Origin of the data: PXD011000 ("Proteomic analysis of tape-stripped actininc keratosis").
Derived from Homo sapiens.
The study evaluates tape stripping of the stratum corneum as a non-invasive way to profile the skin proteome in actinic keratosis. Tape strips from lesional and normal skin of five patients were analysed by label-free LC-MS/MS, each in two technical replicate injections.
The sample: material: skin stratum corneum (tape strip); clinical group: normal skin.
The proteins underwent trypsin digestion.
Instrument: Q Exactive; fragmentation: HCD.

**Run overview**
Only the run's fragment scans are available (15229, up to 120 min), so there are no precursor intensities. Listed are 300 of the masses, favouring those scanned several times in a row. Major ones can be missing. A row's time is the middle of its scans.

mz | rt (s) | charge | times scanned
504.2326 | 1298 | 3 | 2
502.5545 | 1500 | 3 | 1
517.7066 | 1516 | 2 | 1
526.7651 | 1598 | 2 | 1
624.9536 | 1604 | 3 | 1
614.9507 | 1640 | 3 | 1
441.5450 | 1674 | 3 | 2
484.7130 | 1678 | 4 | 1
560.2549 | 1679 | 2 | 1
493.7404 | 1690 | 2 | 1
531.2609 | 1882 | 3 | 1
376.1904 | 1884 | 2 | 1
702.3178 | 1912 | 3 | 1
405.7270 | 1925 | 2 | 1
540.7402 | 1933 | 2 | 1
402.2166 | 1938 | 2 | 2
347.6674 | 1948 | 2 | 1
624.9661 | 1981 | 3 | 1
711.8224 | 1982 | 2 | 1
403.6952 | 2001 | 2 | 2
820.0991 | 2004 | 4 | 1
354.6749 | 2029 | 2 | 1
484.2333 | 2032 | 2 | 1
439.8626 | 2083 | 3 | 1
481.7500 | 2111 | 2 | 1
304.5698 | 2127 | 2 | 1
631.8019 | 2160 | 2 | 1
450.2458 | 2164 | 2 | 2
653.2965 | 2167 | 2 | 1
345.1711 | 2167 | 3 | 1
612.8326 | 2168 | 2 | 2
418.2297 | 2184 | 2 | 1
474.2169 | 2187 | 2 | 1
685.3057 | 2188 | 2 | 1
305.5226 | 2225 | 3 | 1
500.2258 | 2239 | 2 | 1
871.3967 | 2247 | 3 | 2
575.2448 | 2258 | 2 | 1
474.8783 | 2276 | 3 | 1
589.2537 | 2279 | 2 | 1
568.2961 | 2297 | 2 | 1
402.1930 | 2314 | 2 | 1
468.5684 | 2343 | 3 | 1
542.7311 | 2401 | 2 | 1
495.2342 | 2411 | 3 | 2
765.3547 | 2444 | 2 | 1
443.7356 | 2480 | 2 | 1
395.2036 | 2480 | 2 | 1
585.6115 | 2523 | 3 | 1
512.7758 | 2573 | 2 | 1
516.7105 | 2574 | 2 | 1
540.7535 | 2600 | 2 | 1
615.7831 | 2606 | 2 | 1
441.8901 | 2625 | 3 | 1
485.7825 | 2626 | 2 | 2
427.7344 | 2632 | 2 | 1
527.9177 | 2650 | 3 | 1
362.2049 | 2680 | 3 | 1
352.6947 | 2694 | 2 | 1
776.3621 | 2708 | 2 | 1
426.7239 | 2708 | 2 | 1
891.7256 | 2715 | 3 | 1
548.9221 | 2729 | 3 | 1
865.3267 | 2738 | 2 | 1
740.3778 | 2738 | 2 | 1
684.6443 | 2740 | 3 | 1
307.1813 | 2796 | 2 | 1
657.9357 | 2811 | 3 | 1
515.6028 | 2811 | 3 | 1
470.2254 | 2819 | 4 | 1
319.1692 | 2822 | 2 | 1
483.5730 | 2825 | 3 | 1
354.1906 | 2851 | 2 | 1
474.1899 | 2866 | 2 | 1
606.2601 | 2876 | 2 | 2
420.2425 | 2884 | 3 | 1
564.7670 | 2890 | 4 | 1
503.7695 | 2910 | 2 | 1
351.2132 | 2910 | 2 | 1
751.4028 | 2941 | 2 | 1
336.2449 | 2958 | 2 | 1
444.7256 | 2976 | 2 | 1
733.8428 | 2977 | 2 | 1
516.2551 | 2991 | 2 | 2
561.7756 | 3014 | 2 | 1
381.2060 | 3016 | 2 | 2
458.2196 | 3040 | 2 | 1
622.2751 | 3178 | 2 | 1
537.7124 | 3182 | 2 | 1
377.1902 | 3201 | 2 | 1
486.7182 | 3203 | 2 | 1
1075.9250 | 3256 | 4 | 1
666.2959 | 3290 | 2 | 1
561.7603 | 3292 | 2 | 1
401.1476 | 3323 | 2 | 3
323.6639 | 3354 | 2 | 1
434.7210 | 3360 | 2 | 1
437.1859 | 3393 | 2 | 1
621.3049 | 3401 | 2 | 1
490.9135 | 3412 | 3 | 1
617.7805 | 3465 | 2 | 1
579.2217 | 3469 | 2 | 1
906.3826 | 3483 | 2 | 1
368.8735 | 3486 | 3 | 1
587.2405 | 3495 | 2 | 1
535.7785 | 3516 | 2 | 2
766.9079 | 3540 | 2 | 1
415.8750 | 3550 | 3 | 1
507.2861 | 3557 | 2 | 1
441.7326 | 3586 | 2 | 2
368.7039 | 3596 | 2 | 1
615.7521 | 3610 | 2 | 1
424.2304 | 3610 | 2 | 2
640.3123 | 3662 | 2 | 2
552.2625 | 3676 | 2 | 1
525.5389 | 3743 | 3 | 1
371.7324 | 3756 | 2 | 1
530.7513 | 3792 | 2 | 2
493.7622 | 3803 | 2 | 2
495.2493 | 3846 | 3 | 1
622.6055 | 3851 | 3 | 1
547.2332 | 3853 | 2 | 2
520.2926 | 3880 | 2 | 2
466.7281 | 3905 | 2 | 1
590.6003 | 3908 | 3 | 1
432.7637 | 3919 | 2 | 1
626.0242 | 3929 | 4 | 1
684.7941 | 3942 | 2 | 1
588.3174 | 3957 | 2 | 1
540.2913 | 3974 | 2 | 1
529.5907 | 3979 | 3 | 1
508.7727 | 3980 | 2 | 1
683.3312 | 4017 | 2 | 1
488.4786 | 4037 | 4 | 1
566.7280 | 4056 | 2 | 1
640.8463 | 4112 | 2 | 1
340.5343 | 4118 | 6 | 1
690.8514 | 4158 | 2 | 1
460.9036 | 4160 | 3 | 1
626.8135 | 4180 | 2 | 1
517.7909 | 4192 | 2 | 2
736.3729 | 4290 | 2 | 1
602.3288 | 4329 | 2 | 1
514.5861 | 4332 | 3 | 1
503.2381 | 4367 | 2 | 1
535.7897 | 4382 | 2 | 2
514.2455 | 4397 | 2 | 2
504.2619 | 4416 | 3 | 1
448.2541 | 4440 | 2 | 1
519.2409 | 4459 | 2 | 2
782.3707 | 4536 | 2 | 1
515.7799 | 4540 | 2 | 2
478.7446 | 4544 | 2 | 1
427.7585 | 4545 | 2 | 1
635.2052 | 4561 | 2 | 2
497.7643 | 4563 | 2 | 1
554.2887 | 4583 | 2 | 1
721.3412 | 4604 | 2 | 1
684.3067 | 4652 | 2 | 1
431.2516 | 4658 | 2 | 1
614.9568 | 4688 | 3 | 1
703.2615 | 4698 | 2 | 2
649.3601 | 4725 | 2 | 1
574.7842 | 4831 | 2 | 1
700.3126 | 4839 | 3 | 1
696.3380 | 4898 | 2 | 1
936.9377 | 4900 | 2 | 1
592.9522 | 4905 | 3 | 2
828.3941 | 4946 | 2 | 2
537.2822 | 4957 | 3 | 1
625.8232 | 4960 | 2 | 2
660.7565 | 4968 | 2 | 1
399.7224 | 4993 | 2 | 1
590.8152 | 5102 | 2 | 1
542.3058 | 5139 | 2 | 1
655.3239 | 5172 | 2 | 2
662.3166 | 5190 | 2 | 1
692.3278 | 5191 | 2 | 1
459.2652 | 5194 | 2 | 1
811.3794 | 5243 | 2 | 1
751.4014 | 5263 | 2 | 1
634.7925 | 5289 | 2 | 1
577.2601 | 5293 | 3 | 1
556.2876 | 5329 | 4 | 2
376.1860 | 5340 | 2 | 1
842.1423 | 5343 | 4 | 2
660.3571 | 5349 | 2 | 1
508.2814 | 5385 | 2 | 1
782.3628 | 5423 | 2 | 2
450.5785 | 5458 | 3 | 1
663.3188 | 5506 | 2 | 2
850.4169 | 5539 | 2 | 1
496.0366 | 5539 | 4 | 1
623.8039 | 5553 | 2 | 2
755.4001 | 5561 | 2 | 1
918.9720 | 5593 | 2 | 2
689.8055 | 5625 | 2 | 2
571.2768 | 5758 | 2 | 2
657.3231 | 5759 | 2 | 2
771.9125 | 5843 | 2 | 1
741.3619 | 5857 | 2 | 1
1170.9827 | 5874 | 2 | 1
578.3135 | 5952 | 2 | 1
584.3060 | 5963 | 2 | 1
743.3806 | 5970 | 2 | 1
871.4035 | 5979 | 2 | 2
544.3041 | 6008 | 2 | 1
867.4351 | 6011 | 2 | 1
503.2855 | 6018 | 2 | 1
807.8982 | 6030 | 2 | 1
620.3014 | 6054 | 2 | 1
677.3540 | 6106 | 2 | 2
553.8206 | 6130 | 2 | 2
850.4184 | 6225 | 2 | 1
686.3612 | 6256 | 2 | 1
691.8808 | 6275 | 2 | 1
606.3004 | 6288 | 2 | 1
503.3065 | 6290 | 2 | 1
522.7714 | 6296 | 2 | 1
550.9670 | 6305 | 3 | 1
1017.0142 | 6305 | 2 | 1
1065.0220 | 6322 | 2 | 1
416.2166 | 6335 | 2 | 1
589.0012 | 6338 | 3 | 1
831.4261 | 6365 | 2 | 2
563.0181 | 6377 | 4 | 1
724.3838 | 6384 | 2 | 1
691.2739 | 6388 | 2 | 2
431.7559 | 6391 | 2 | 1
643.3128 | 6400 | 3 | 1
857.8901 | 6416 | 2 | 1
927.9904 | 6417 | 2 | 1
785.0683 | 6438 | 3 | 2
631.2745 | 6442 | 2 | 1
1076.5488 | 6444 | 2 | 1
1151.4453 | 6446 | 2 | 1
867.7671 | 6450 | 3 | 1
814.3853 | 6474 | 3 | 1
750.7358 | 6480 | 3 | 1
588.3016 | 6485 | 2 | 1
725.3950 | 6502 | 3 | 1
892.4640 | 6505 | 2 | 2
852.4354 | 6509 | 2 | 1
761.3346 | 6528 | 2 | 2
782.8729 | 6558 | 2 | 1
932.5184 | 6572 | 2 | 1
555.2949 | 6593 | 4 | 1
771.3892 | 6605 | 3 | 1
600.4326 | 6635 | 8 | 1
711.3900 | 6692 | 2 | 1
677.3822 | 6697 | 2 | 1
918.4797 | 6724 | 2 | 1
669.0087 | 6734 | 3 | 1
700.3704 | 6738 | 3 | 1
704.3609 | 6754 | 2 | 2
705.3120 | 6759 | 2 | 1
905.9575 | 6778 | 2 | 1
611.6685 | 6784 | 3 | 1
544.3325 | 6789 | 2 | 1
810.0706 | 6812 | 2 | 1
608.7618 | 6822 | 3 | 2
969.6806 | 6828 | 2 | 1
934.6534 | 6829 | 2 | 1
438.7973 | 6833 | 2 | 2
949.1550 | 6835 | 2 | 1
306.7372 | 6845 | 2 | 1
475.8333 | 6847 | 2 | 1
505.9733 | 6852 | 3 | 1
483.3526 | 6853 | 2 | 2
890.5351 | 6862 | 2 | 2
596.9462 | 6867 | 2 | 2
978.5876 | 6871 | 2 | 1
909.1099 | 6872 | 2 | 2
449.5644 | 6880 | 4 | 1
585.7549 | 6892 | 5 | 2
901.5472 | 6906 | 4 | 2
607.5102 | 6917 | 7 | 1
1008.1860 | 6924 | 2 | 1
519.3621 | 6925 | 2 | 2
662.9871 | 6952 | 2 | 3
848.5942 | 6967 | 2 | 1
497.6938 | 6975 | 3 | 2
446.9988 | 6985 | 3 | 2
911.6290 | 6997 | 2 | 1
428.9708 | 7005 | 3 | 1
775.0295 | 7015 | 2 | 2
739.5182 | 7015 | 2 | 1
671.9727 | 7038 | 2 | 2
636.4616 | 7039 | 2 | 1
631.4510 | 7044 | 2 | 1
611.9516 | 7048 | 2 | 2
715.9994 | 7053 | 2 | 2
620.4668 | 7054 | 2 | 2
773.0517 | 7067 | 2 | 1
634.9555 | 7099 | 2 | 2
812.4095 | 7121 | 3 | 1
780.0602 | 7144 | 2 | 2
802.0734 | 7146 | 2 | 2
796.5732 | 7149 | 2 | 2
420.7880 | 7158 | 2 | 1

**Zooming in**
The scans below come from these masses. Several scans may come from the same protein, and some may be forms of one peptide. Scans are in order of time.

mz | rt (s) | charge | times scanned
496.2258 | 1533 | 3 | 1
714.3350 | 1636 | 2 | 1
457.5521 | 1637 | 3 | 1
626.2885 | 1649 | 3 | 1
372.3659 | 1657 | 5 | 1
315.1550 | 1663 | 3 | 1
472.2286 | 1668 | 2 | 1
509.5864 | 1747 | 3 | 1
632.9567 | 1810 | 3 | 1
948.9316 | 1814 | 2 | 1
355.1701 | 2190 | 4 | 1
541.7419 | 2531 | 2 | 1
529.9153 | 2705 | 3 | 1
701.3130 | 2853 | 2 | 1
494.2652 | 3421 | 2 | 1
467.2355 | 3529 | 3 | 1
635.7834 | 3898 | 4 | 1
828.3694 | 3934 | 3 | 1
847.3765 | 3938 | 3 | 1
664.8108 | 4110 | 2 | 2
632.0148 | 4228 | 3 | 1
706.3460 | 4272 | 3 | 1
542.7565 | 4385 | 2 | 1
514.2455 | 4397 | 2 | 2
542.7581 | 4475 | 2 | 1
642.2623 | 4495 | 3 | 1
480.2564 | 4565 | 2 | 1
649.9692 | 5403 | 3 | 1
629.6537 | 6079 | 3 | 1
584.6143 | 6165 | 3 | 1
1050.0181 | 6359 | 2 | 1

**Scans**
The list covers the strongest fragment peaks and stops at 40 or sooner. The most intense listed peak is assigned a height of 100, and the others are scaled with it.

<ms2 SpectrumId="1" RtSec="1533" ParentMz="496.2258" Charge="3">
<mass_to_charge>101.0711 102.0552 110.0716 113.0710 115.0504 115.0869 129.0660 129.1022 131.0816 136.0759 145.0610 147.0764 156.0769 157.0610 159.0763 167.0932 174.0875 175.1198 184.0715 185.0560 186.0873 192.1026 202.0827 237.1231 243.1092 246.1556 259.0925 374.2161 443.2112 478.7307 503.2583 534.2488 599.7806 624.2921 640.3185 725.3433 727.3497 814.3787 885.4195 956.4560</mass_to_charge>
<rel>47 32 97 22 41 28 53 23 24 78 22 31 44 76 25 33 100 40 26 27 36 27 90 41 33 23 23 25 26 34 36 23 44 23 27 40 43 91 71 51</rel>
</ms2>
Labelled peaks:
ion	m/z
a2	174.0875
H immonium	110.0716
y7	814.3787
b2	202.0827
y8	885.4195
y9	956.4560
Q immonium	101.0711
y12++	599.7806
y6	727.3497
int GG	115.0504
y1	175.1198
y4	503.2583
int GQ	186.0873
y9++	478.7307
int GGQ	243.1092
E immonium	102.0552
b2-NH3	185.0560
y5	640.3185
b2-H2O	184.0715
y8++	443.2112
int AS	159.0763
y3	374.2161
int AS-CO	131.0816
y10-NH3++	534.2488
y2	246.1556
int SG	145.0610
Possible identities:
- NSSGGQAASSHEQAR, 99%
Protein: Filaggrin (FLG, P20930)

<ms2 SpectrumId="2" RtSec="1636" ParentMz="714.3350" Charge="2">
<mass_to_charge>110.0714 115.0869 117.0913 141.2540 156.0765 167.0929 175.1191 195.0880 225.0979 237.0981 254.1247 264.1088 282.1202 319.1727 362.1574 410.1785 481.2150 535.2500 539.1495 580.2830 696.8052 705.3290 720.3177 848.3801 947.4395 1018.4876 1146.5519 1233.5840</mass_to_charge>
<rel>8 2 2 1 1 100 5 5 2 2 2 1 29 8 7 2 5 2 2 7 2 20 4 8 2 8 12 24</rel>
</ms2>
Labelled peaks:
ion	m/z
a1	167.0929
b2	282.1202
y12	1233.5840
precursor-H2O++	705.3290
y11	1146.5519
y10	1018.4876
y8	848.3801
H immonium	110.0714
y3	319.1727
b5	580.2830
b4	481.2150
y1	175.1191
b3	410.1785
a2	254.1247
y5	535.2500
b2-H2O	264.1088
Possible identities:
- H(cam)SQAVQGQSEGSR, 50%
- (cam)-HSQAVQGQSEGSR, 40%
These differ only in where the modification sits.
Protein: Filaggrin (FLG, P20930)

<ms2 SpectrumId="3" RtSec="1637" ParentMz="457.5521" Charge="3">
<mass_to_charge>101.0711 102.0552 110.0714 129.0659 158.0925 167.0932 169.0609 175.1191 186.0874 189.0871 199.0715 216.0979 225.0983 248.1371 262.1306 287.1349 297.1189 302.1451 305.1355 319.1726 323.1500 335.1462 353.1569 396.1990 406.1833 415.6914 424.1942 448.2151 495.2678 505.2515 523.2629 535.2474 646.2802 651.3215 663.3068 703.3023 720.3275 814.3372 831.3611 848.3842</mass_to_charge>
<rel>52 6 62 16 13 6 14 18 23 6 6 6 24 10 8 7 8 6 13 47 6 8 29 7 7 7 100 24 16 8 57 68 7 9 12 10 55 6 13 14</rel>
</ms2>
Labelled peaks:
ion	m/z
b4	424.1942
y5	535.2474
H immonium	110.0714
b5	523.2629
y7	720.3275
Q immonium	101.0711
y3	319.1726
b3	353.1569
b2	225.0983
y4	448.2151
int QG	186.0874
y1	175.1191
a5	495.2678
y8	848.3842
y8-NH3	831.3611
y1-NH3	158.0925
y6	663.3068
y7-NH3	703.3023
b6	651.3215
b3-H2O	335.1462
b5-H2O	505.2515
b4-H2O	406.1833
int SQA	287.1349
a4	396.1990
y6-NH3	646.2802
y8-H2O++	415.6914
y3-NH3	302.1451
E immonium	102.0552
y4-NH3++	216.0979
y6-H2O++	323.1500
Possible identities:
- HSQAVQGQSEGSR, 99%
Protein: Filaggrin (FLG, P20930)

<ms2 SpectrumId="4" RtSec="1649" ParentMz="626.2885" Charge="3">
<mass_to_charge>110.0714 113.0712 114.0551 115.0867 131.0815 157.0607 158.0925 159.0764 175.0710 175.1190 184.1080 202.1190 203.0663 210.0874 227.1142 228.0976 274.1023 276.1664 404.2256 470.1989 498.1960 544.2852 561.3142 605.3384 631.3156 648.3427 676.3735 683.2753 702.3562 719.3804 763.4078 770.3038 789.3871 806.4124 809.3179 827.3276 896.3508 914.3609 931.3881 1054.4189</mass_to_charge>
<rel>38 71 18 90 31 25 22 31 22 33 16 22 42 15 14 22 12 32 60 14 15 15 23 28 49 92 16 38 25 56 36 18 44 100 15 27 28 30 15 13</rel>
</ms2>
Labelled peaks:
ion	m/z
y7	806.4124
y5	648.3427
y6	719.3804
y5-NH3	631.3156
y7-NH3	789.3871
b2	203.0663
b7	683.2753
H immonium	110.0714
y1	175.1190
y2	276.1664
int AS	159.0764
int AS-CO	131.0815
b10	914.3609
b10-H2O	896.3508
b9	827.3276
y6-NH3	702.3562
y4	561.3142
y1-NH3	158.0925
a2	175.0710
b8	770.3038
y4-NH3	544.2852
b5	498.1960
b9-H2O	809.3179
a5	470.1989
b3	274.1023
Possible identities:
- SDASHGQSGSRSASRETR picked at isotope +1, 65%
- SDASHGQ(deam)SGSRSASRETR, 25%
The extra dalton could be deamidation or an isotope peak.
Protein: Filaggrin (FLG, P20930)

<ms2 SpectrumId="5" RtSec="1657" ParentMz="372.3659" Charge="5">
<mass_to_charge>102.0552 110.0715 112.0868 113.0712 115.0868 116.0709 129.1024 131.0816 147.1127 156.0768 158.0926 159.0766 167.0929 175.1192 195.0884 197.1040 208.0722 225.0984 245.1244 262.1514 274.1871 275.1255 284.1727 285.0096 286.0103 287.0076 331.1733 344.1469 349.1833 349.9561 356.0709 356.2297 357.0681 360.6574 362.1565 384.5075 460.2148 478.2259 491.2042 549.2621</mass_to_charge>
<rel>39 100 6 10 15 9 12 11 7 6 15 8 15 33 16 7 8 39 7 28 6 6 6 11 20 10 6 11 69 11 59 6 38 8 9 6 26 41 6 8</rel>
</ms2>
Labelled peaks:
ion	m/z
H immonium	110.0715
y3	349.1833
y4	478.2259
b2	225.0984
E immonium	102.0552
y1	175.1192
y2	262.1514
y4-H2O	460.2148
int GH	195.0884
y1-NH3	158.0926
int GH-CO	167.0929
int SA-CO	131.0816
b3-H2O	344.1469
b3	362.1565
y5	549.2621
int SA	159.0766
y2-NH3	245.1244
a2	197.1040
b4	491.2042
y3-H2O	331.1733
int HH	275.1255
R-NH3 immonium	112.0868
Possible identities:
- SHHEDRAGHGHSAESSR picked at isotope +1, 90%
Protein: Filaggrin (FLG, P20930)

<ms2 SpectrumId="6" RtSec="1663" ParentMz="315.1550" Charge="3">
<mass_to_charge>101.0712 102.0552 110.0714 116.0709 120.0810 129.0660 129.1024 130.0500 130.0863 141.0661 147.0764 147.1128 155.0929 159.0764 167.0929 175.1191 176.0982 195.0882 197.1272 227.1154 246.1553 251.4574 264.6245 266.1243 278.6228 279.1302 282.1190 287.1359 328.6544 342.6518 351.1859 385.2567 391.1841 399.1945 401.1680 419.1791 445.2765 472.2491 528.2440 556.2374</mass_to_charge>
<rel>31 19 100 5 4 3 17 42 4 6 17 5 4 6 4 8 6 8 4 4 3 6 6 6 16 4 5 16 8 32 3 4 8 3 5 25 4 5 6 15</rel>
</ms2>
Labelled peaks:
ion	m/z
H immonium	110.0714
y1-NH3	130.0500
b6++	342.6518
Q immonium	101.0712
b4	419.1791
y1	147.0764
b5++	278.6228
b5	556.2374
a4	391.1841
b2	195.0882
a5	528.2440
int HQ	266.1243
b3	282.1190
b4-H2O	401.1680
a2	167.0929
y1-H2O	129.0660
b7++	399.1945
Possible identities:
- HGSHHQLQ, 99%
Protein: Filaggrin (FLG, P20930)

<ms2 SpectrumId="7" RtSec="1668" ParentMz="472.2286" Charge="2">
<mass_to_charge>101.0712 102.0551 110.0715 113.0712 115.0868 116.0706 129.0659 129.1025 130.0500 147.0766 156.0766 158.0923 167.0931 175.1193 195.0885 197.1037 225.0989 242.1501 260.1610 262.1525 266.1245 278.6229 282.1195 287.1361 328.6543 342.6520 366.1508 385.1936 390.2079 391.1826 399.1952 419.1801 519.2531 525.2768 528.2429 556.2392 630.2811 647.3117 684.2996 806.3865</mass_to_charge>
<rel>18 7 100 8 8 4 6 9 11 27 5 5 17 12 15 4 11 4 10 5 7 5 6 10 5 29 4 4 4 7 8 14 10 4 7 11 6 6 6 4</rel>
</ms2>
Same neutral mass as scan 6, in a different charge state and at about the same time. Shared peaks include that scan's b2, b3, b4, b5, b5++, b6++, b7++ and y1.
Labelled peaks:
ion	m/z
H immonium	110.0715
b6++	342.6520
y1	147.0766
Q immonium	101.0712
a2	167.0931
b2	195.0885
b4	419.1801
b5	556.2392
int SH	225.0989
y1-NH3	130.0500
y2	260.1610
b7++	399.1952
a4	391.1826
a5	528.2429
int HQ	266.1245
b6	684.2996
b3	282.1195
y1-H2O	129.0659
b5++	278.6229
y4	525.2768
y7	806.3865
y2-H2O	242.1501
int SH-CO	197.1037
Possible identities:
- HGSHHQLQ, 99%
Protein: Filaggrin (FLG, P20930)

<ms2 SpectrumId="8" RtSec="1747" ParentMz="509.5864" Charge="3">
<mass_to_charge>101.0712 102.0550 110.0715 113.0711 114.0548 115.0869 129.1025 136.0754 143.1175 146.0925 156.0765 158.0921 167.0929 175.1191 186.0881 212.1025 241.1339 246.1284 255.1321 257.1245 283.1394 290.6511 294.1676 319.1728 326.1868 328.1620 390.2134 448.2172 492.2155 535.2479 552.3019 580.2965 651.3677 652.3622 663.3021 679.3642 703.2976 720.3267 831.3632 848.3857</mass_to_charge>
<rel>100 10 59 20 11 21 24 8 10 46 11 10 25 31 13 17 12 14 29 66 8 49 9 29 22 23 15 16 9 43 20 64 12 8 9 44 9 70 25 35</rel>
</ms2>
Relative to scan 3, this peptide measures about 156.10 Da heavier. Shared peaks include that scan's y1, y3, y4, y5, y6, y7 and y8. Moved by the same mass: that scan's b4 to 580.2965 (b5 here), b5 to 679.3642 (b6 here).
Labelled peaks:
ion	m/z
Q immonium	101.0712
y7	720.3267
b5	580.2965
H immonium	110.0715
b5++	290.6511
b6	679.3642
y5	535.2479
y8	848.3857
y1	175.1191
b4++	255.1321
y3	319.1728
y8-NH3	831.3632
a5	552.3019
y4	448.2172
b4-H2O++	246.1284
int QG	186.0881
a6	651.3677
E immonium	102.0550
y1-NH3	158.0921
b2	294.1676
y6	663.3021
y7-NH3	703.2976
Possible identities:
- RHSQAVQGQSEGSR, 99%
Protein: Filaggrin (FLG, P20930)

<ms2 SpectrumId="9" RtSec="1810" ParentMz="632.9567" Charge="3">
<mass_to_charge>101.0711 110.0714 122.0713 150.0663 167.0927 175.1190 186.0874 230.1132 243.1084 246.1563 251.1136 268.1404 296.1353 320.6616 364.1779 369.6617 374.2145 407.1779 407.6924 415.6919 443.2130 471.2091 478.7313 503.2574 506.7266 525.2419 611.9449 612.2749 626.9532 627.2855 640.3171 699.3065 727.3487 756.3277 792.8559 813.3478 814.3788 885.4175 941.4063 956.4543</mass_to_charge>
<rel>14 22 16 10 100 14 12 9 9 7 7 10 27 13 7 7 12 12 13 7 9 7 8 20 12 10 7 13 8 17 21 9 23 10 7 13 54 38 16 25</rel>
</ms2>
Labelled peaks:
ion	m/z
a1	167.0927
y7	814.3788
y8	885.4175
b2	296.1353
y9	956.4543
y6	727.3487
H immonium	110.0714
y5	640.3171
y4	503.2574
precursor-NH3+++	627.2855
b9	941.4063
y1	175.1190
Q immonium	101.0711
y7++	407.6924
b8	813.3478
y5++	320.6616
b5	612.2749
y3	374.2145
b8++	407.1779
b10++	506.7266
int GQ	186.0874
a2	268.1404
b7	756.3277
b4	525.2419
b6	699.3065
y8++	443.2130
int GGQ	243.1084
int TQ	230.1132
precursor-H2O+++	626.9532
y9++	478.7313
y2	246.1563
b7-H2O++	369.6617
b9++	471.2091
y6++	364.1779
y16-NH3++	792.8559
Possible identities:
- (cam)-HTQTSSGGQAASSHEQAR, 60%
- H(cam)TQTSSGGQAASSHEQAR, 10%
These differ only in where the modification sits.
Protein: Filaggrin (FLG, P20930), if the peptide is right

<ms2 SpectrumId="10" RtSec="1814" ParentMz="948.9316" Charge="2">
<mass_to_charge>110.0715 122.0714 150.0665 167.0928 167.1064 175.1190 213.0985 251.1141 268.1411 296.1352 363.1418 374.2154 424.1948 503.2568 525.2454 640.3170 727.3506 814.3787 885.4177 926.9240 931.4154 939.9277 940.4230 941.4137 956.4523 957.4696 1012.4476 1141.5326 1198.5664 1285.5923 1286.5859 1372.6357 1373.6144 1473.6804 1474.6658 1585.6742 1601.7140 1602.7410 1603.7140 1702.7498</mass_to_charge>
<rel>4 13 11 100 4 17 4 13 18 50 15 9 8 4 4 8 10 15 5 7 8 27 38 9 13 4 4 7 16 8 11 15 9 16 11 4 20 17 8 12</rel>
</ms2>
Labelled peaks:
ion	m/z
a1	167.0928
b2	296.1352
precursor-NH3++	940.4230
precursor-H2O++	939.9277
y16	1601.7140
a2	268.1411
y1	175.1190
y15	1473.6804
y12	1198.5664
y14	1372.6357
y7	814.3787
y9	956.4523
y17	1702.7498
y13 isotope	1286.5859
y6	727.3506
b9	941.4137
y3	374.2154
b3	424.1948
y13	1285.5923
y5	640.3170
y11	1141.5326
y8	885.4177
H immonium	110.0715
b4	525.2454
b10	1012.4476
y4	503.2568
Possible identities:
- (cam)-HTQTSSGGQAASSHEQAR, 50%
- H(cam)TQTSSGGQAASSHEQAR, 40%
These differ only in where the modification sits.
Protein: Filaggrin (FLG, P20930)

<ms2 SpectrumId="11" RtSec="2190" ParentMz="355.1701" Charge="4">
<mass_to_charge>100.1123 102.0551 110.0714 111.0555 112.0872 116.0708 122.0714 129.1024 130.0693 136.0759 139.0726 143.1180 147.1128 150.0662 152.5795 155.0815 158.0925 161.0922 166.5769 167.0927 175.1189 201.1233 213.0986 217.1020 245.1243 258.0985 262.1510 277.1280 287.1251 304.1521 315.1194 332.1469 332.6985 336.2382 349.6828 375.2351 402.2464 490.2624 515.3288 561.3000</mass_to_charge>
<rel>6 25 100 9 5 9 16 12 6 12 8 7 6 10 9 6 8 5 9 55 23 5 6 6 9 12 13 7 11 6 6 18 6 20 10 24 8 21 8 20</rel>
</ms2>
Labelled peaks:
ion	m/z
H immonium	110.0714
a1	167.0927
E immonium	102.0551
y3	375.2351
y1	175.1189
y4	490.2624
y5	561.3000
b2	332.1469
y2	262.1510
y6++	349.6828
y2-NH3	245.1243
b2++	166.5769
y1-NH3	158.0925
a2	304.1521
R-NH3 immonium	112.0872
int IS	201.1233
Possible identities:
- (cam)-HHEASTHADISR, 45%
- HH(cam)EASTHADISR, 15%
- H(cam)HEASTHADISR, 15%
These differ only in where the modification sits.
Protein: Filaggrin (FLG, P20930), if the peptide is right

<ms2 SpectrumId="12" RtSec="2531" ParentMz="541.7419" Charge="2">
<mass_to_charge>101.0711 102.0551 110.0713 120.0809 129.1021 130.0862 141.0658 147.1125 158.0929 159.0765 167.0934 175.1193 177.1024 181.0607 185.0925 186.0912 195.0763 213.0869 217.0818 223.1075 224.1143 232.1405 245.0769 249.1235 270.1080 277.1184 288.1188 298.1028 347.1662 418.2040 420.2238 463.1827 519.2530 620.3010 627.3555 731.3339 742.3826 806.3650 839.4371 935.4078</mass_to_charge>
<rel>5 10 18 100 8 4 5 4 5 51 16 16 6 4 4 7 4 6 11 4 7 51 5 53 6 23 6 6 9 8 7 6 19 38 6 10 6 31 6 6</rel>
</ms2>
Labelled peaks:
ion	m/z
F immonium	120.0809
a2	249.1235
y2	232.1405
y6	620.3010
y7	806.3650
b2	277.1184
y5	519.2530
y1	175.1193
E immonium	102.0551
y3	347.1662
y4	418.2040
b3	463.1827
int E(cam)T	288.1188
int E(cam)T-H2O	270.1080
y8	935.4078
y1-NH3	158.0929
Possible identities:
- FEE(cam)TTADGR, 90%
Protein: Fatty acid-binding protein 5 (FABP5, Q01469)

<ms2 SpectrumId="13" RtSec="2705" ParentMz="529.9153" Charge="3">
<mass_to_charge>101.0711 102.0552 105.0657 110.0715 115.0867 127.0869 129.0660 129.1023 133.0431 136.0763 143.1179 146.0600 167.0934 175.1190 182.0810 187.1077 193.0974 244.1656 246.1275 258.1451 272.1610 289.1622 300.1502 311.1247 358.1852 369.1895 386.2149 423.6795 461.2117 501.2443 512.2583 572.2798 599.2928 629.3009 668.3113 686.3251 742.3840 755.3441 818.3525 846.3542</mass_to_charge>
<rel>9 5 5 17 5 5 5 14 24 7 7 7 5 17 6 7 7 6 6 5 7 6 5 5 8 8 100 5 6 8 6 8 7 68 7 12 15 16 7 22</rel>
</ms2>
Labelled peaks:
ion	m/z
y3	386.2149
y6	629.3009
C(cam) immonium	133.0431
b8	846.3542
y1	175.1190
y7	742.3840
b7	686.3251
int GA-CO	101.0711
b3	358.1852
y5	572.2798
y3-NH3	369.1895
y4	501.2443
b7-H2O	668.3113
b6	599.2928
b5	512.2583
y2	289.1622
b8++	423.6795
int GA	129.0660
b6++	300.1502
Possible identities:
- SRNPGSSC(cam)IGADPNR, 99%
Protein: Carboxypeptidase A4 (CPA4, Q9UI42)

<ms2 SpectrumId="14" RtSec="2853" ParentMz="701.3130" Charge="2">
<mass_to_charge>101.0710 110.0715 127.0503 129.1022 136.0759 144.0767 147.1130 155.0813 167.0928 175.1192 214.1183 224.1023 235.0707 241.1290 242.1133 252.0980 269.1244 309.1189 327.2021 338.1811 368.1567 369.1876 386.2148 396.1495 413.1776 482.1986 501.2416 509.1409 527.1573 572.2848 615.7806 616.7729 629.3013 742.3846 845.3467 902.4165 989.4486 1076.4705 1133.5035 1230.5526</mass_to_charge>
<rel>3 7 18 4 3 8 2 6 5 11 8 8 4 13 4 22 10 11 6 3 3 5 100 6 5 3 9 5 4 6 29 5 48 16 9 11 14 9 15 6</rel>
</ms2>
Compared with scan 13, this peptide measures about 186.11 Da lighter. Shared peaks include that scan's y1, y3, y4, y5, y6 and y7. Moved by the same mass: that scan's b6 to 413.1776 (b4 here).
Labelled peaks:
ion	m/z
y3	386.2148
y6	629.3013
y12++	615.7806
b2-NH3	252.0980
y7	742.3846
y11	1133.5035
y9	989.4486
a2	241.1290
b3-NH3	309.1189
y8	902.4165
y1	175.1192
b2	269.1244
y4	501.2416
y10	1076.4705
a1	144.0767
int PGS-H2O	224.1023
b4-NH3	396.1495
y5	572.2848
y12	1230.5526
int PG	155.0813
b4	413.1776
y3-NH3	369.1876
int PGS	242.1133
b5-H2O	482.1986
Possible identities:
- (cam)-NPGSSC(cam)IGADPNR, 65%
Protein: Carboxypeptidase A4 (CPA4, Q9UI42), if the peptide is right

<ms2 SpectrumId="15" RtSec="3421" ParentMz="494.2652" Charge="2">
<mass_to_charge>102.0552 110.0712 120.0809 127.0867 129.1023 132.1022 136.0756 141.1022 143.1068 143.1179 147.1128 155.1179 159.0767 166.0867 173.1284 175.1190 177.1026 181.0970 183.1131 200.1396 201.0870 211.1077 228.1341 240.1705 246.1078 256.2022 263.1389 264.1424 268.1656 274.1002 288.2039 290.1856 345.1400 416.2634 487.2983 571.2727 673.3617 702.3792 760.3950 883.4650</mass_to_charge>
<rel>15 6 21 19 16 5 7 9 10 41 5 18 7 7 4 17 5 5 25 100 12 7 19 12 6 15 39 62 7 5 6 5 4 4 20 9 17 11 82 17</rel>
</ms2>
Labelled peaks:
ion	m/z
a2	200.1396
y6	760.3950
y4	487.2983
b2	228.1341
y1	175.1190
y5	673.3617
b2-NH3	211.1077
y2	288.2039
y3	416.2634
int SE(cam)A	345.1400
Possible identities:
- NLSE(cam)AQLR, 90%
Protein: Calmodulin-like protein 5 (CALML5, Q9NZT1)

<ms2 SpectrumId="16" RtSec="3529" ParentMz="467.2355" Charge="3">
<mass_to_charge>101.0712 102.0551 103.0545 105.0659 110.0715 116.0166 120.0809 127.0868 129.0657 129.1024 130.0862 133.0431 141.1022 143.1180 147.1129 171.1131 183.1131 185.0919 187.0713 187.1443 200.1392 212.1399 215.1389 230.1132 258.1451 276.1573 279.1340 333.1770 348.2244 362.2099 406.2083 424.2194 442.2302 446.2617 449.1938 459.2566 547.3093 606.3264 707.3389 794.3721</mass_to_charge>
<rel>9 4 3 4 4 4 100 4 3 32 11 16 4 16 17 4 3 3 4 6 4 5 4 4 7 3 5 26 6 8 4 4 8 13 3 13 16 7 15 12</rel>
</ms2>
Labelled peaks:
ion	m/z
F immonium	120.0809
y1-H2O	129.1024
y3	333.1770
y1	147.1129
C(cam) immonium	133.0431
y5	547.3093
int LG-CO	143.1180
y6	707.3389
y4	446.2617
b4	459.2566
y7	794.3721
y1-NH3	130.0862
Q immonium	101.0712
b4-NH3	442.2302
y2-H2O	258.1451
b5	606.3264
int TL-CO	187.1443
b2-H2O	212.1399
int TL	215.1389
int GE	187.0713
int LG	171.1131
int TQ	230.1132
E immonium	102.0551
y2	276.1573
Possible identities:
- KTTQFSC(cam)TLGEK, 99%
Protein: Fatty acid-binding protein 5 (FABP5, Q01469)

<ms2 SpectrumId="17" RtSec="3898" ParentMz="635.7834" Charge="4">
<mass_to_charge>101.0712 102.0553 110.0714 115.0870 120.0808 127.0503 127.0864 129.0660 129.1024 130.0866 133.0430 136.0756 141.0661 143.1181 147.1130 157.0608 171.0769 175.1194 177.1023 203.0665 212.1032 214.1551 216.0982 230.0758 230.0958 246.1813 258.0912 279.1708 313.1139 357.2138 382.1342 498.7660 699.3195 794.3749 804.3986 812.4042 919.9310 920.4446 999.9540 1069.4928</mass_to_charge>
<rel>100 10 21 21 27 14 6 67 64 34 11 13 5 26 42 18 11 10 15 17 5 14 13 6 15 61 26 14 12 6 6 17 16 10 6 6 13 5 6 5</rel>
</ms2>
Labelled peaks:
ion	m/z
a2	101.0712
b2	129.0660
y1-H2O	129.1024
y2	246.1813
y1	147.1130
y1-NH3	130.0866
int PC(cam)	258.0912
H immonium	110.0714
int SD	203.0665
y18+++	699.3195
int PC(cam)-CO	230.0958
Y immonium	136.0756
b3	216.0982
y16++	919.9310
b4-H2O	313.1139
C(cam) immonium	133.0430
E immonium	102.0553
y3-H2O	357.2138
int DN	230.0758
y17++	999.9540
int NP	212.1032
Possible identities:
- GASDNPC(cam)SEVYHGPH(cam)ANSEVEVK, 20%
- GASDNPC(cam)SEVYH(cam)GPHANSEVEVK, 15%
These differ only in where the modification sits.
Protein: Carboxypeptidase A4 (CPA4, Q9UI42), if the peptide is right

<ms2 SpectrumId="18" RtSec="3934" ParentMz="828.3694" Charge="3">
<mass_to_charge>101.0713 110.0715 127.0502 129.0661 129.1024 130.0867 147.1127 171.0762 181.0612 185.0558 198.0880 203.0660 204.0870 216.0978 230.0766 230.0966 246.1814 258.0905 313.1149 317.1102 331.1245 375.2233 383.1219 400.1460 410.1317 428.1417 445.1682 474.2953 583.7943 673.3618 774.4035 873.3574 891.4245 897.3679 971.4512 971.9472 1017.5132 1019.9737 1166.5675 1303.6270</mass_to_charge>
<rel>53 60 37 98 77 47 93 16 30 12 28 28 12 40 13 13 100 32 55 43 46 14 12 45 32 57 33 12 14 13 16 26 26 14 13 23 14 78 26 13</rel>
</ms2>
Labelled peaks:
ion	m/z
y2	246.1814
b2	129.0661
y1	147.1127
y18++	1019.9737
y1-H2O	129.1024
H immonium	110.0715
b5-NH3	428.1417
b4-H2O	313.1149
a2	101.0713
y1-NH3	130.0867
b4	331.1245
int SDN	317.1102
b3	216.0978
b5	445.1682
int PC(cam)	258.0905
int SD	203.0660
b3-H2O	198.0880
y16++	891.4245
b17++	897.3679
y11++	583.7943
y3	375.2233
y12	1303.6270
int PC(cam)-CO	230.0966
int DN	230.0766
int SD-H2O	185.0558
y4	474.2953
Possible identities:
- GASDNPC(cam)SEVYHGPHANSEVEVK, 99%
Protein: Carboxypeptidase A4 (CPA4, Q9UI42)

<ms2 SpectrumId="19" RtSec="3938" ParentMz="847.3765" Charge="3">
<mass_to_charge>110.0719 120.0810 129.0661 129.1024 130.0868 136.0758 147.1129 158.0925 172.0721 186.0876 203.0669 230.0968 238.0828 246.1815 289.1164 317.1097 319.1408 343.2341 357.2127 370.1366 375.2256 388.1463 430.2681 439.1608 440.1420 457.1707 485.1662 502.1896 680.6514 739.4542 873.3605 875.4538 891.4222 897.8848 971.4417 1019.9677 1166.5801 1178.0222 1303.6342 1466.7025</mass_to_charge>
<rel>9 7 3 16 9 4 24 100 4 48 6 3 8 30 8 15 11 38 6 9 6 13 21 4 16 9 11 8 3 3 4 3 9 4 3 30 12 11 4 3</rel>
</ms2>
Against scan 18, this peptide measures about 57.02 Da heavier. The peaks in common include scan 18's y1, y2, y3, y12, y16++ and y18++. Moved by the same mass: scan 18's b2 to 186.0876, b4 to 388.1463, b5 to 502.1896.
Labelled peaks:
ion	m/z
a2	158.0925
b2	186.0876
y18++	1019.9677
y2	246.1815
y1	147.1129
y1-H2O	129.1024
int SDN	317.1097
b4	388.1463
y11	1166.5801
y21++	1178.0222
b5-NH3	485.1662
H immonium	110.0719
b4-H2O	370.1366
y1-NH3	130.0868
y16++	891.4222
b5	502.1896
y3	375.2256
int SD	203.0669
y3-H2O	357.2127
y12	1303.6342
Y immonium	136.0758
y8	875.4538
y13	1466.7025
y17++	971.4417
Possible identities:
- (cam)-GASDNPC(cam)SEVYHGPHANSEVEVK, 70%
Protein: Carboxypeptidase A4 (CPA4, Q9UI42), if the peptide is right

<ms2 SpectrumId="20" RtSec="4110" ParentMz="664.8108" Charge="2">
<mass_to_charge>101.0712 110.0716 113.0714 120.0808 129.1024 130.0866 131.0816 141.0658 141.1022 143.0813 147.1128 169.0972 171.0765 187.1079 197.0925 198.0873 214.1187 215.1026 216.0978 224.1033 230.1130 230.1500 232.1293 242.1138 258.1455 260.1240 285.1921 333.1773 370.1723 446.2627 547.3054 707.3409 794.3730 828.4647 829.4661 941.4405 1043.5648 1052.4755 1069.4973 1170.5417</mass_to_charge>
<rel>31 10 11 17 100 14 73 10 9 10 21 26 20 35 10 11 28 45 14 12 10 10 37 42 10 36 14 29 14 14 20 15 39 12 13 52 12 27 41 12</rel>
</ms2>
Relative to scan 16, the neutral mass is about 71.08 Da lighter. The peaks in common include that scan's y1, y3, y4, y5, y6 and y7.
Labelled peaks:
ion	m/z
y1-H2O	129.1024
a1	131.0816
y8	941.4405
b2-H2O	242.1138
y9	1069.4973
y7	794.3730
a2	232.1293
b2	260.1240
Q immonium	101.0712
y3	333.1773
y9-NH3	1052.4755
y1	147.1128
y5	547.3054
F immonium	120.0808
y6	707.3409
b3-H2O	370.1723
y1-NH3	130.0866
y4	446.2627
y10	1170.5417
int TQ	230.1130
y2-H2O	258.1455
Possible identities:
- (cam)-TTQFSC(cam)TLGEK, 80%
Protein: Fatty acid-binding protein 5 (FABP5, Q01469), if the peptide is right

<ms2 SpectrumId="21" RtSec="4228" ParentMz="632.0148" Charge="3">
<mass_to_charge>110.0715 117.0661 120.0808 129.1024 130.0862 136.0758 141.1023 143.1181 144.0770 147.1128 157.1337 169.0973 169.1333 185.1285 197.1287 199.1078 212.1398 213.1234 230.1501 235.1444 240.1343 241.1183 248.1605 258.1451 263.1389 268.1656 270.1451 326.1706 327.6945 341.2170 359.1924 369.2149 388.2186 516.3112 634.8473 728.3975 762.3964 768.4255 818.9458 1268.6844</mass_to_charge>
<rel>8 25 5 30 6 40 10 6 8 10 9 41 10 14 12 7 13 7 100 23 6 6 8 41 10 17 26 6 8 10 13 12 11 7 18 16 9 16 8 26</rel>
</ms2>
Labelled peaks:
ion	m/z
a2	230.1501
b2	258.1451
int PA	169.0973
y1-H2O	129.1024
int TPA	270.1451
y12	1268.6844
a1	117.0661
y12++	634.8473
int PAV	268.1656
y15++	768.4255
y7	728.3975
b3	359.1924
int TPAV	369.2149
int VP	197.1287
y4	388.2186
y1	147.1128
int VP-CO	169.1333
int PA-CO	141.1023
y16++	818.9458
int TP	199.1078
y5	516.3112
y1-NH3	130.0862
b2-H2O	240.1343
int PVE	326.1706
Possible identities:
- (cam)-SLTPAVPVESKPDKPSGK, 35%
Protein: Calpastatin (CAST, P20810), if the peptide is right

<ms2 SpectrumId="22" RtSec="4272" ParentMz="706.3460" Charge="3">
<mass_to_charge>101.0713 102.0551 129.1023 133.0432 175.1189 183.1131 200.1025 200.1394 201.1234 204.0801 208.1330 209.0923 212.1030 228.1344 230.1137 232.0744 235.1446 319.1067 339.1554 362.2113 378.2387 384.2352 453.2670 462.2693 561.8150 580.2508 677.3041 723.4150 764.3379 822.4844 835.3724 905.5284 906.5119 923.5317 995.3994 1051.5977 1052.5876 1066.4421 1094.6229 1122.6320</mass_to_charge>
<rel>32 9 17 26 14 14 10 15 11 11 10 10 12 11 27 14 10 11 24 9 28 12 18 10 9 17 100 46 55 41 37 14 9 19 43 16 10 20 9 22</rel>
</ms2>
Labelled peaks:
ion	m/z
y6	677.3041
y7	764.3379
b6	723.4150
y9	995.3994
b7	822.4844
y8	835.3724
a1	101.0713
int TQ	230.1137
C(cam) immonium	133.0432
y6++	339.1554
b10	1122.6320
y10	1066.4421
b8	923.5317
b8-H2O++	453.2670
y5	580.2508
b9	1051.5977
a2	200.1394
int VT-H2O	183.1131
int AC(cam)	232.0744
b8-H2O	905.5284
y1	175.1189
int TQ-H2O	212.1030
b3	384.2352
int VT	201.1234
b2	228.1344
int C(cam)AS	319.1067
int AC(cam)-CO	204.0801
int QA	200.1025
b8++	462.2693
E immonium	102.0551
b6++	362.2113
b8-NH3	906.5119
b10++	561.8150
Possible identities:
- (cam)-AVRPIEVTQAC(cam)ASPGTSC(cam)R, 70%
Protein: Kallikrein-14 (KLK14, Q9P0G3), if the peptide is right

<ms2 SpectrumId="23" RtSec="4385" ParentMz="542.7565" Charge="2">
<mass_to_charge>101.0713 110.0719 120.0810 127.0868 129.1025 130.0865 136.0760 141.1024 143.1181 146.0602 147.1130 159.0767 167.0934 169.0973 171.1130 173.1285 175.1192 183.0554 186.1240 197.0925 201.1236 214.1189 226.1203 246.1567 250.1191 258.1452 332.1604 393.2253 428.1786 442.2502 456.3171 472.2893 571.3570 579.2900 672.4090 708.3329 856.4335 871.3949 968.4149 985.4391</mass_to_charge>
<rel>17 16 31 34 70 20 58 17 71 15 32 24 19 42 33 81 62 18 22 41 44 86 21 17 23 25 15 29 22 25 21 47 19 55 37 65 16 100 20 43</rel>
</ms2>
Labelled peaks:
ion	m/z
y6	871.3949
b2	214.1189
y5	708.3329
y1	175.1192
Y immonium	136.0760
y4	579.2900
y7	985.4391
b2-NH3	197.0925
F immonium	120.0810
y3	393.2253
a2	186.1240
y7-NH3	968.4149
y2	246.1567
Possible identities:
- VNYEE(cam)FAR, 75%
Protein: Calmodulin-like protein 5 (CALML5, Q9NZT1), if the peptide is right

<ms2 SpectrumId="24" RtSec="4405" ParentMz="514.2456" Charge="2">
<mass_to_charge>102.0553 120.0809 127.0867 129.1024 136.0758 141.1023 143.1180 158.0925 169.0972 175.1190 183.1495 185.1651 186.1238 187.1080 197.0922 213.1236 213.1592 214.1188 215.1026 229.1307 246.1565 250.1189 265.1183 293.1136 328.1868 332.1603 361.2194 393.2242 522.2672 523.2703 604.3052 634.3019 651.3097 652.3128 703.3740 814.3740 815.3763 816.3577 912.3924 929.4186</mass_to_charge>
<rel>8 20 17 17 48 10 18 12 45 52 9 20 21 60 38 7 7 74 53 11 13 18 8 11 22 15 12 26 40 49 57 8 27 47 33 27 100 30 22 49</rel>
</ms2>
Labelled peaks:
ion	m/z
b2	214.1188
y1	175.1190
Y immonium	136.0758
y4	522.2672
b2-NH3	197.0922
y5	651.3097
y6	814.3740
y3	393.2242
a2	186.1238
F immonium	120.0809
y2	246.1565
y1-NH3	158.0925
y2-NH3	229.1307
E immonium	102.0553
Possible identities:
- VNYEEFAR, 99%
Protein: Calmodulin-like protein 5 (CALML5, Q9NZT1)

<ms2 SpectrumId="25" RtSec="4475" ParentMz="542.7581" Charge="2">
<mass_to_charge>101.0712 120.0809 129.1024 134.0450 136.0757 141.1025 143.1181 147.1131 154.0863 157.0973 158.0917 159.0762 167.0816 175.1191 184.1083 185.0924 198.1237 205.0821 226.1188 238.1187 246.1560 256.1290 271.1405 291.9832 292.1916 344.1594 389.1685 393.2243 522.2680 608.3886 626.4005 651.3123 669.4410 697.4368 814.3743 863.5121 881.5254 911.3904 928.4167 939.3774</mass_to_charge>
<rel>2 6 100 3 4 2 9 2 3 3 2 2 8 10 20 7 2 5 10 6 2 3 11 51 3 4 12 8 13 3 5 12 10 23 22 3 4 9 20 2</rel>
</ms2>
Relative to scan 24, this peptide measures about 57.03 Da heavier. Shared peaks include scan 24's y1, y2, y3, y4, y5 and y6. Moved by the same mass: scan 24's b2 to 271.1405.
Labelled peaks:
ion	m/z
a1	129.1024
y6	814.3743
y7	928.4167
y4	522.2680
y5	651.3123
b2	271.1405
y1	175.1191
y7-NH3	911.3904
y3	393.2243
F immonium	120.0809
Y immonium	136.0757
b1	157.0973
y2	246.1560
y1-NH3	158.0917
Possible identities:
- (cam)-VNYEEFAR, 90%
Protein: Calmodulin-like protein 5 (CALML5, Q9NZT1)

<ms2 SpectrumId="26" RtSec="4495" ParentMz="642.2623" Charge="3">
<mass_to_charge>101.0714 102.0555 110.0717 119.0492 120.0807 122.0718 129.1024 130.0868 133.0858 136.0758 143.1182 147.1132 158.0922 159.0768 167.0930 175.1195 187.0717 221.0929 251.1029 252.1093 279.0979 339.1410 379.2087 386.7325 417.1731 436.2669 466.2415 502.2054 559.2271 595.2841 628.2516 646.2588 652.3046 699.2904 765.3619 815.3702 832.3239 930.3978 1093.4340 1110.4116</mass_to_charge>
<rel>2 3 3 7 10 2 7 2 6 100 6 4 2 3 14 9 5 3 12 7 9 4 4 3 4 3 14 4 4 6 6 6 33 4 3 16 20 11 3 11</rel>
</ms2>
Labelled peaks:
ion	m/z
Y immonium	136.0758
y6	652.3046
b8	832.3239
y7	815.3702
y4	466.2415
a1	167.0930
int SY	251.1029
y8	930.3978
b10	1110.4116
F immonium	120.0807
y1	175.1195
int DY	279.0979
b2	252.1093
b6	646.2588
y5	595.2841
b6-H2O	628.2516
int AD	187.0717
b4	502.2054
b5	559.2271
y3	379.2087
b7-H2O	699.2904
b3	339.1410
H immonium	110.0717
int SA	159.0768
int YG	221.0929
E immonium	102.0555
y1-NH3	158.0922
Possible identities:
- (cam)-HGSYGSADYDYGESGFR, 45%
- H(cam)GSYGSADYDYGESGFR, 30%
These differ only in where the modification sits.
Protein: Filaggrin (FLG, P20930), if the peptide is right

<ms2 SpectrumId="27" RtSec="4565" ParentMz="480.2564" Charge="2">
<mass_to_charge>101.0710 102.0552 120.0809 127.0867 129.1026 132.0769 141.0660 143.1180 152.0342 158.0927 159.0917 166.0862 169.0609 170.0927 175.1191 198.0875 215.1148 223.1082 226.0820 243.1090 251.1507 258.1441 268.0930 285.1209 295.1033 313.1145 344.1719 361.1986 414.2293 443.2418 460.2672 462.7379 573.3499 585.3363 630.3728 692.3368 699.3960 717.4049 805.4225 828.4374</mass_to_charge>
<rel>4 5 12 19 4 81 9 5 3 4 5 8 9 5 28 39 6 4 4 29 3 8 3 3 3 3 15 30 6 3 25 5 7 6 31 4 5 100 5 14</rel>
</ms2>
Labelled peaks:
ion	m/z
y6	717.4049
y5	630.3728
y2	361.1986
b2	243.1090
y1	175.1191
y3	460.2672
y2-NH3	344.1719
y7-NH3	828.4374
int SGL	258.1441
y4	573.3499
y7-H2O++	414.2293
a2	215.1148
W immonium	159.0917
y6-H2O	699.3960
b2-NH3	226.0820
y1-NH3	158.0927
Q immonium	101.0710
y3-NH3	443.2418
b3-NH3	313.1145
Possible identities:
- (cam)-GQSGLVWR, 70%
Protein: Filaggrin (FLG, P20930), if the peptide is right

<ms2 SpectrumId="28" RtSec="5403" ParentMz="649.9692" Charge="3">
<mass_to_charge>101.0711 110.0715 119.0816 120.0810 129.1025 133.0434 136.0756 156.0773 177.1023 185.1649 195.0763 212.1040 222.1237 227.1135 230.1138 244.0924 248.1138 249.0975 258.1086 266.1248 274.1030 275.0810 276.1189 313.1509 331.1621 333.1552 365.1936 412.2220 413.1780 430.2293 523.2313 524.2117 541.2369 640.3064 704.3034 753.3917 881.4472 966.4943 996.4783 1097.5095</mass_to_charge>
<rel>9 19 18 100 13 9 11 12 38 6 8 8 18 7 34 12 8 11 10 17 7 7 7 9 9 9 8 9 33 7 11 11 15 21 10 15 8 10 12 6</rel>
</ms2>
Labelled peaks:
ion	m/z
F immonium	120.0810
b2	230.1138
y3	413.1780
y5	640.3064
H immonium	110.0715
int QH	266.1248
y6	753.3917
y4	541.2369
y9	996.4783
int DGA	244.0924
y4-NH3	524.2117
y4-H2O	523.2313
y2-H2O	258.1086
b6	704.3034
b4-H2O	412.2220
b3	331.1621
b3-H2O	313.1509
Q immonium	101.0711
C(cam) immonium	133.0434
y8	881.4472
b2-H2O	212.1040
int VQH	365.1936
y2	276.1189
b4	430.2293
int TDG	274.1030
int C(cam)N	275.0810
Possible identities:
- TQTVC(cam)NFTDGALVQHQE, 99%
Protein: Fatty acid-binding protein 5 (FABP5, Q01469) (or a close relative)

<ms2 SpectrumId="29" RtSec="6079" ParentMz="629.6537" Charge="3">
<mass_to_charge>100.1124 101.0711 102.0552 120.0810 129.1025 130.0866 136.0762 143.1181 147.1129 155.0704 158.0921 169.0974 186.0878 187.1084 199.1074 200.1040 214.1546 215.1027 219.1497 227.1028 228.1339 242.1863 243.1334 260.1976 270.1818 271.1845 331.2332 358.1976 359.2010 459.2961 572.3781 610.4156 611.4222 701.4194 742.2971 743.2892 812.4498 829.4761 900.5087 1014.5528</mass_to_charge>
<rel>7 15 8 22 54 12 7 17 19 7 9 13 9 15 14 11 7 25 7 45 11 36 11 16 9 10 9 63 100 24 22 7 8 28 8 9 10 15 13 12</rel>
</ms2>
Labelled peaks:
ion	m/z
y1-H2O	129.1025
y2-H2O	242.1863
y7	701.4194
b2	215.1027
y5	459.2961
y6	572.3781
y1	147.1129
y2	260.1976
a2	187.1084
Q immonium	101.0711
y8	829.4761
y9	900.5087
y10	1014.5528
y1-NH3	130.0866
int GAA	200.1040
y8-NH3	812.4498
y3	331.2332
b8-NH3	743.2892
E immonium	102.0552
b8-H2O	742.2971
Possible identities:
- VDTDGNGTINAQELGAALK, 99%
Protein: Calmodulin-like protein 5 (CALML5, Q9NZT1)

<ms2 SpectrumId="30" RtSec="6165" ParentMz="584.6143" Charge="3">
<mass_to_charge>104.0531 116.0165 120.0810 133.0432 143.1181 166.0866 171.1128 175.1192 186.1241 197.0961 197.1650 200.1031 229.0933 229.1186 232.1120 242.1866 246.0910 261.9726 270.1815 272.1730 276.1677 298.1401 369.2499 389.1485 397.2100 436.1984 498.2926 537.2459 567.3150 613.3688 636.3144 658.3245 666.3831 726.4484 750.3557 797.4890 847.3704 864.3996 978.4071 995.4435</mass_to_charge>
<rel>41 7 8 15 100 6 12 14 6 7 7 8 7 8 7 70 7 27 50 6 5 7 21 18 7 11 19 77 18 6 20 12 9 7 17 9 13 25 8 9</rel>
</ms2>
Labelled peaks:
ion	m/z
a1	143.1181
y4	537.2459
a2	242.1866
b2	270.1815
M immonium	104.0531
y7	864.3996
b3	369.2499
y5	636.3144
b4	498.2926
int VEC(cam)	389.1485
y6	750.3557
C(cam) immonium	133.0432
y1	175.1192
y7-NH3	847.3704
b1	171.1128
b5	658.3245
y3	436.1984
y8	995.4435
int VE	229.1186
y8-NH3	978.4071
int MN	246.0910
int NN	229.0933
y2	276.1677
Possible identities:
- (cam)-LVVEC(cam)VMNNVTC(cam)TR, 90%
Protein: Fatty acid-binding protein 5 (FABP5, Q01469)

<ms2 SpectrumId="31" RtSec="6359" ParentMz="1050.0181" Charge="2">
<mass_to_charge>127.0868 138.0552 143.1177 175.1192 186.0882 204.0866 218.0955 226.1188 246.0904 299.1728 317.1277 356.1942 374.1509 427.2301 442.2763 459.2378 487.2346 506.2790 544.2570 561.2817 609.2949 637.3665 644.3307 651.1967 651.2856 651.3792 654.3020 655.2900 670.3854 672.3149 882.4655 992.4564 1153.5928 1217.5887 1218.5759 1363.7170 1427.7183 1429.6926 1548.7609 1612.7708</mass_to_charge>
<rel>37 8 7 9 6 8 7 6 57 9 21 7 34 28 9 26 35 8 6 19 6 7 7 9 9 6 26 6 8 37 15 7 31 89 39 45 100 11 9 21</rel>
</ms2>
Labelled peaks:
ion	m/z
y12	1427.7183
y10	1217.5887
b2	246.0904
y12-CH4SO	1363.7170
b12-H2O	1218.5759
b7	672.3149
b5	487.2346
b4	374.1509
y10-CH4SO	1153.5928
a5	459.2378
b7-H2O	654.3020
b3	317.1277
b9	882.4655
int LGQ	299.1728
y4-CH4SO	442.2763
y1	175.1192
y4	506.2790
y6-CH4SO	670.3854
y8	992.4564
int GLGQ	356.1942
a2	218.0955
int GQ	186.0882
y10++	609.2949
b6	544.2570
int QP	226.1188
b7-NH3	655.2900
Possible identities:
- (carb)-AMAGLGQPLPQEELDAM(ox)IR, 85%
Protein: Calmodulin-like protein 5 (CALML5, Q9NZT1)

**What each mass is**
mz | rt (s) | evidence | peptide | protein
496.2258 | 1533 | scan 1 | NSSGGQAASSHEQAR | FLG
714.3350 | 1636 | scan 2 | H(cam)SQAVQGQSEGSR (site uncertain) | FLG
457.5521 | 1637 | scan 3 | HSQAVQGQSEGSR | FLG
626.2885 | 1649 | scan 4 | SDASHGQSGSRSASRETR picked at isotope +1 (uncertain) | FLG
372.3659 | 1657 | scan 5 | SHHEDRAGHGHSAESSR picked at isotope +1 | FLG
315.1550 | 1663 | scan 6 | HGSHHQLQ | FLG
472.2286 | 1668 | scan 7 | HGSHHQLQ | FLG
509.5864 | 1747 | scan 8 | RHSQAVQGQSEGSR | FLG
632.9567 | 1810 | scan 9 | (cam)-HTQTSSGGQAASSHEQAR (uncertain) | FLG, if the peptide is right
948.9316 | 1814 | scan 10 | (cam)-HTQTSSGGQAASSHEQAR (site uncertain) | FLG
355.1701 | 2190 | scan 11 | (cam)-HHEASTHADISR (only a guess) | FLG, if the peptide is right
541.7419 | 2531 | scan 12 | FEE(cam)TTADGR | FABP5
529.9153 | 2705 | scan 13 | SRNPGSSC(cam)IGADPNR | CPA4
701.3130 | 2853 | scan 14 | (cam)-NPGSSC(cam)IGADPNR (uncertain) | CPA4, if the peptide is right
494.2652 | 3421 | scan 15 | NLSE(cam)AQLR | CALML5
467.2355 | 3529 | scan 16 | KTTQFSC(cam)TLGEK | FABP5
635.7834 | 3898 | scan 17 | GASDNPC(cam)SEVYHGPH(cam)ANSEVEVK (only a guess) | CPA4, if the peptide is right
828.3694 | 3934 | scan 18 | GASDNPC(cam)SEVYHGPHANSEVEVK | CPA4
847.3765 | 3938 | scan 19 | (cam)-GASDNPC(cam)SEVYHGPHANSEVEVK (uncertain) | CPA4, if the peptide is right
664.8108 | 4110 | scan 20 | (cam)-TTQFSC(cam)TLGEK (uncertain) | FABP5, if the peptide is right
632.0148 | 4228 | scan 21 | (cam)-SLTPAVPVESKPDKPSGK (only a guess) | CAST, if the peptide is right
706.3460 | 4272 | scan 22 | (cam)-AVRPIEVTQAC(cam)ASPGTSC(cam)R (uncertain) | KLK14, if the peptide is right
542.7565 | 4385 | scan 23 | VNYEE(cam)FAR (uncertain) | CALML5, if the peptide is right
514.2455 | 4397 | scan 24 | VNYEEFAR | CALML5
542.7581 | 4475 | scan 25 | (cam)-VNYEEFAR | CALML5
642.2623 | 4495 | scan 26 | (cam)-HGSYGSADYDYGESGFR (only a guess) | FLG, if the peptide is right
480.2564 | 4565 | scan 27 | (cam)-GQSGLVWR (uncertain) | FLG, if the peptide is right
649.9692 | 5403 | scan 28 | TQTVC(cam)NFTDGALVQHQE | FABP5 (or a close relative)
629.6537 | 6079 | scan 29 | VDTDGNGTINAQELGAALK | CALML5
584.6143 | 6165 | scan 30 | (cam)-LVVEC(cam)VMNNVTC(cam)TR | FABP5
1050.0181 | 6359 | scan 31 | (carb)-AMAGLGQPLPQEELDAM(ox)IR | CALML5

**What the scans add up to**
- Scans 1, 2, 3, 4, 5, 6, 7, 8 and 10: 7 peptides of Filaggrin (FLG, P20930). These scans cover residues 2005-2012, 2284-2300, 2309-2323, 2630-2647, 2869-2882 and 3797-3814 of its 4061 residues. Scans 9, 11, 26 and 27 may belong here too.
- Scans 12, 16, 28 and 30: 4 peptides of Fatty acid-binding protein 5 (FABP5, Q01469). These scans cover residues 61-81, 83-99 and 116-129 of its 135 residues. 1 of the peptides could also come from a close relative. Scan 20 may belong here too.
- Scans 13 and 18: 2 peptides of Carboxypeptidase A4 (CPA4, Q9UI42). These scans cover residues 243-257 and 267-289 of its 421 residues. Scans 14, 17 and 19 may belong here too.
- Scans 15, 24, 25, 29 and 31: 4 peptides of Calmodulin-like protein 5 (CALML5, Q9NZT1). These scans cover residues 20-38, 43-50, 106-124 and 134-141 of its 146 residues. Scan 23 may belong here too.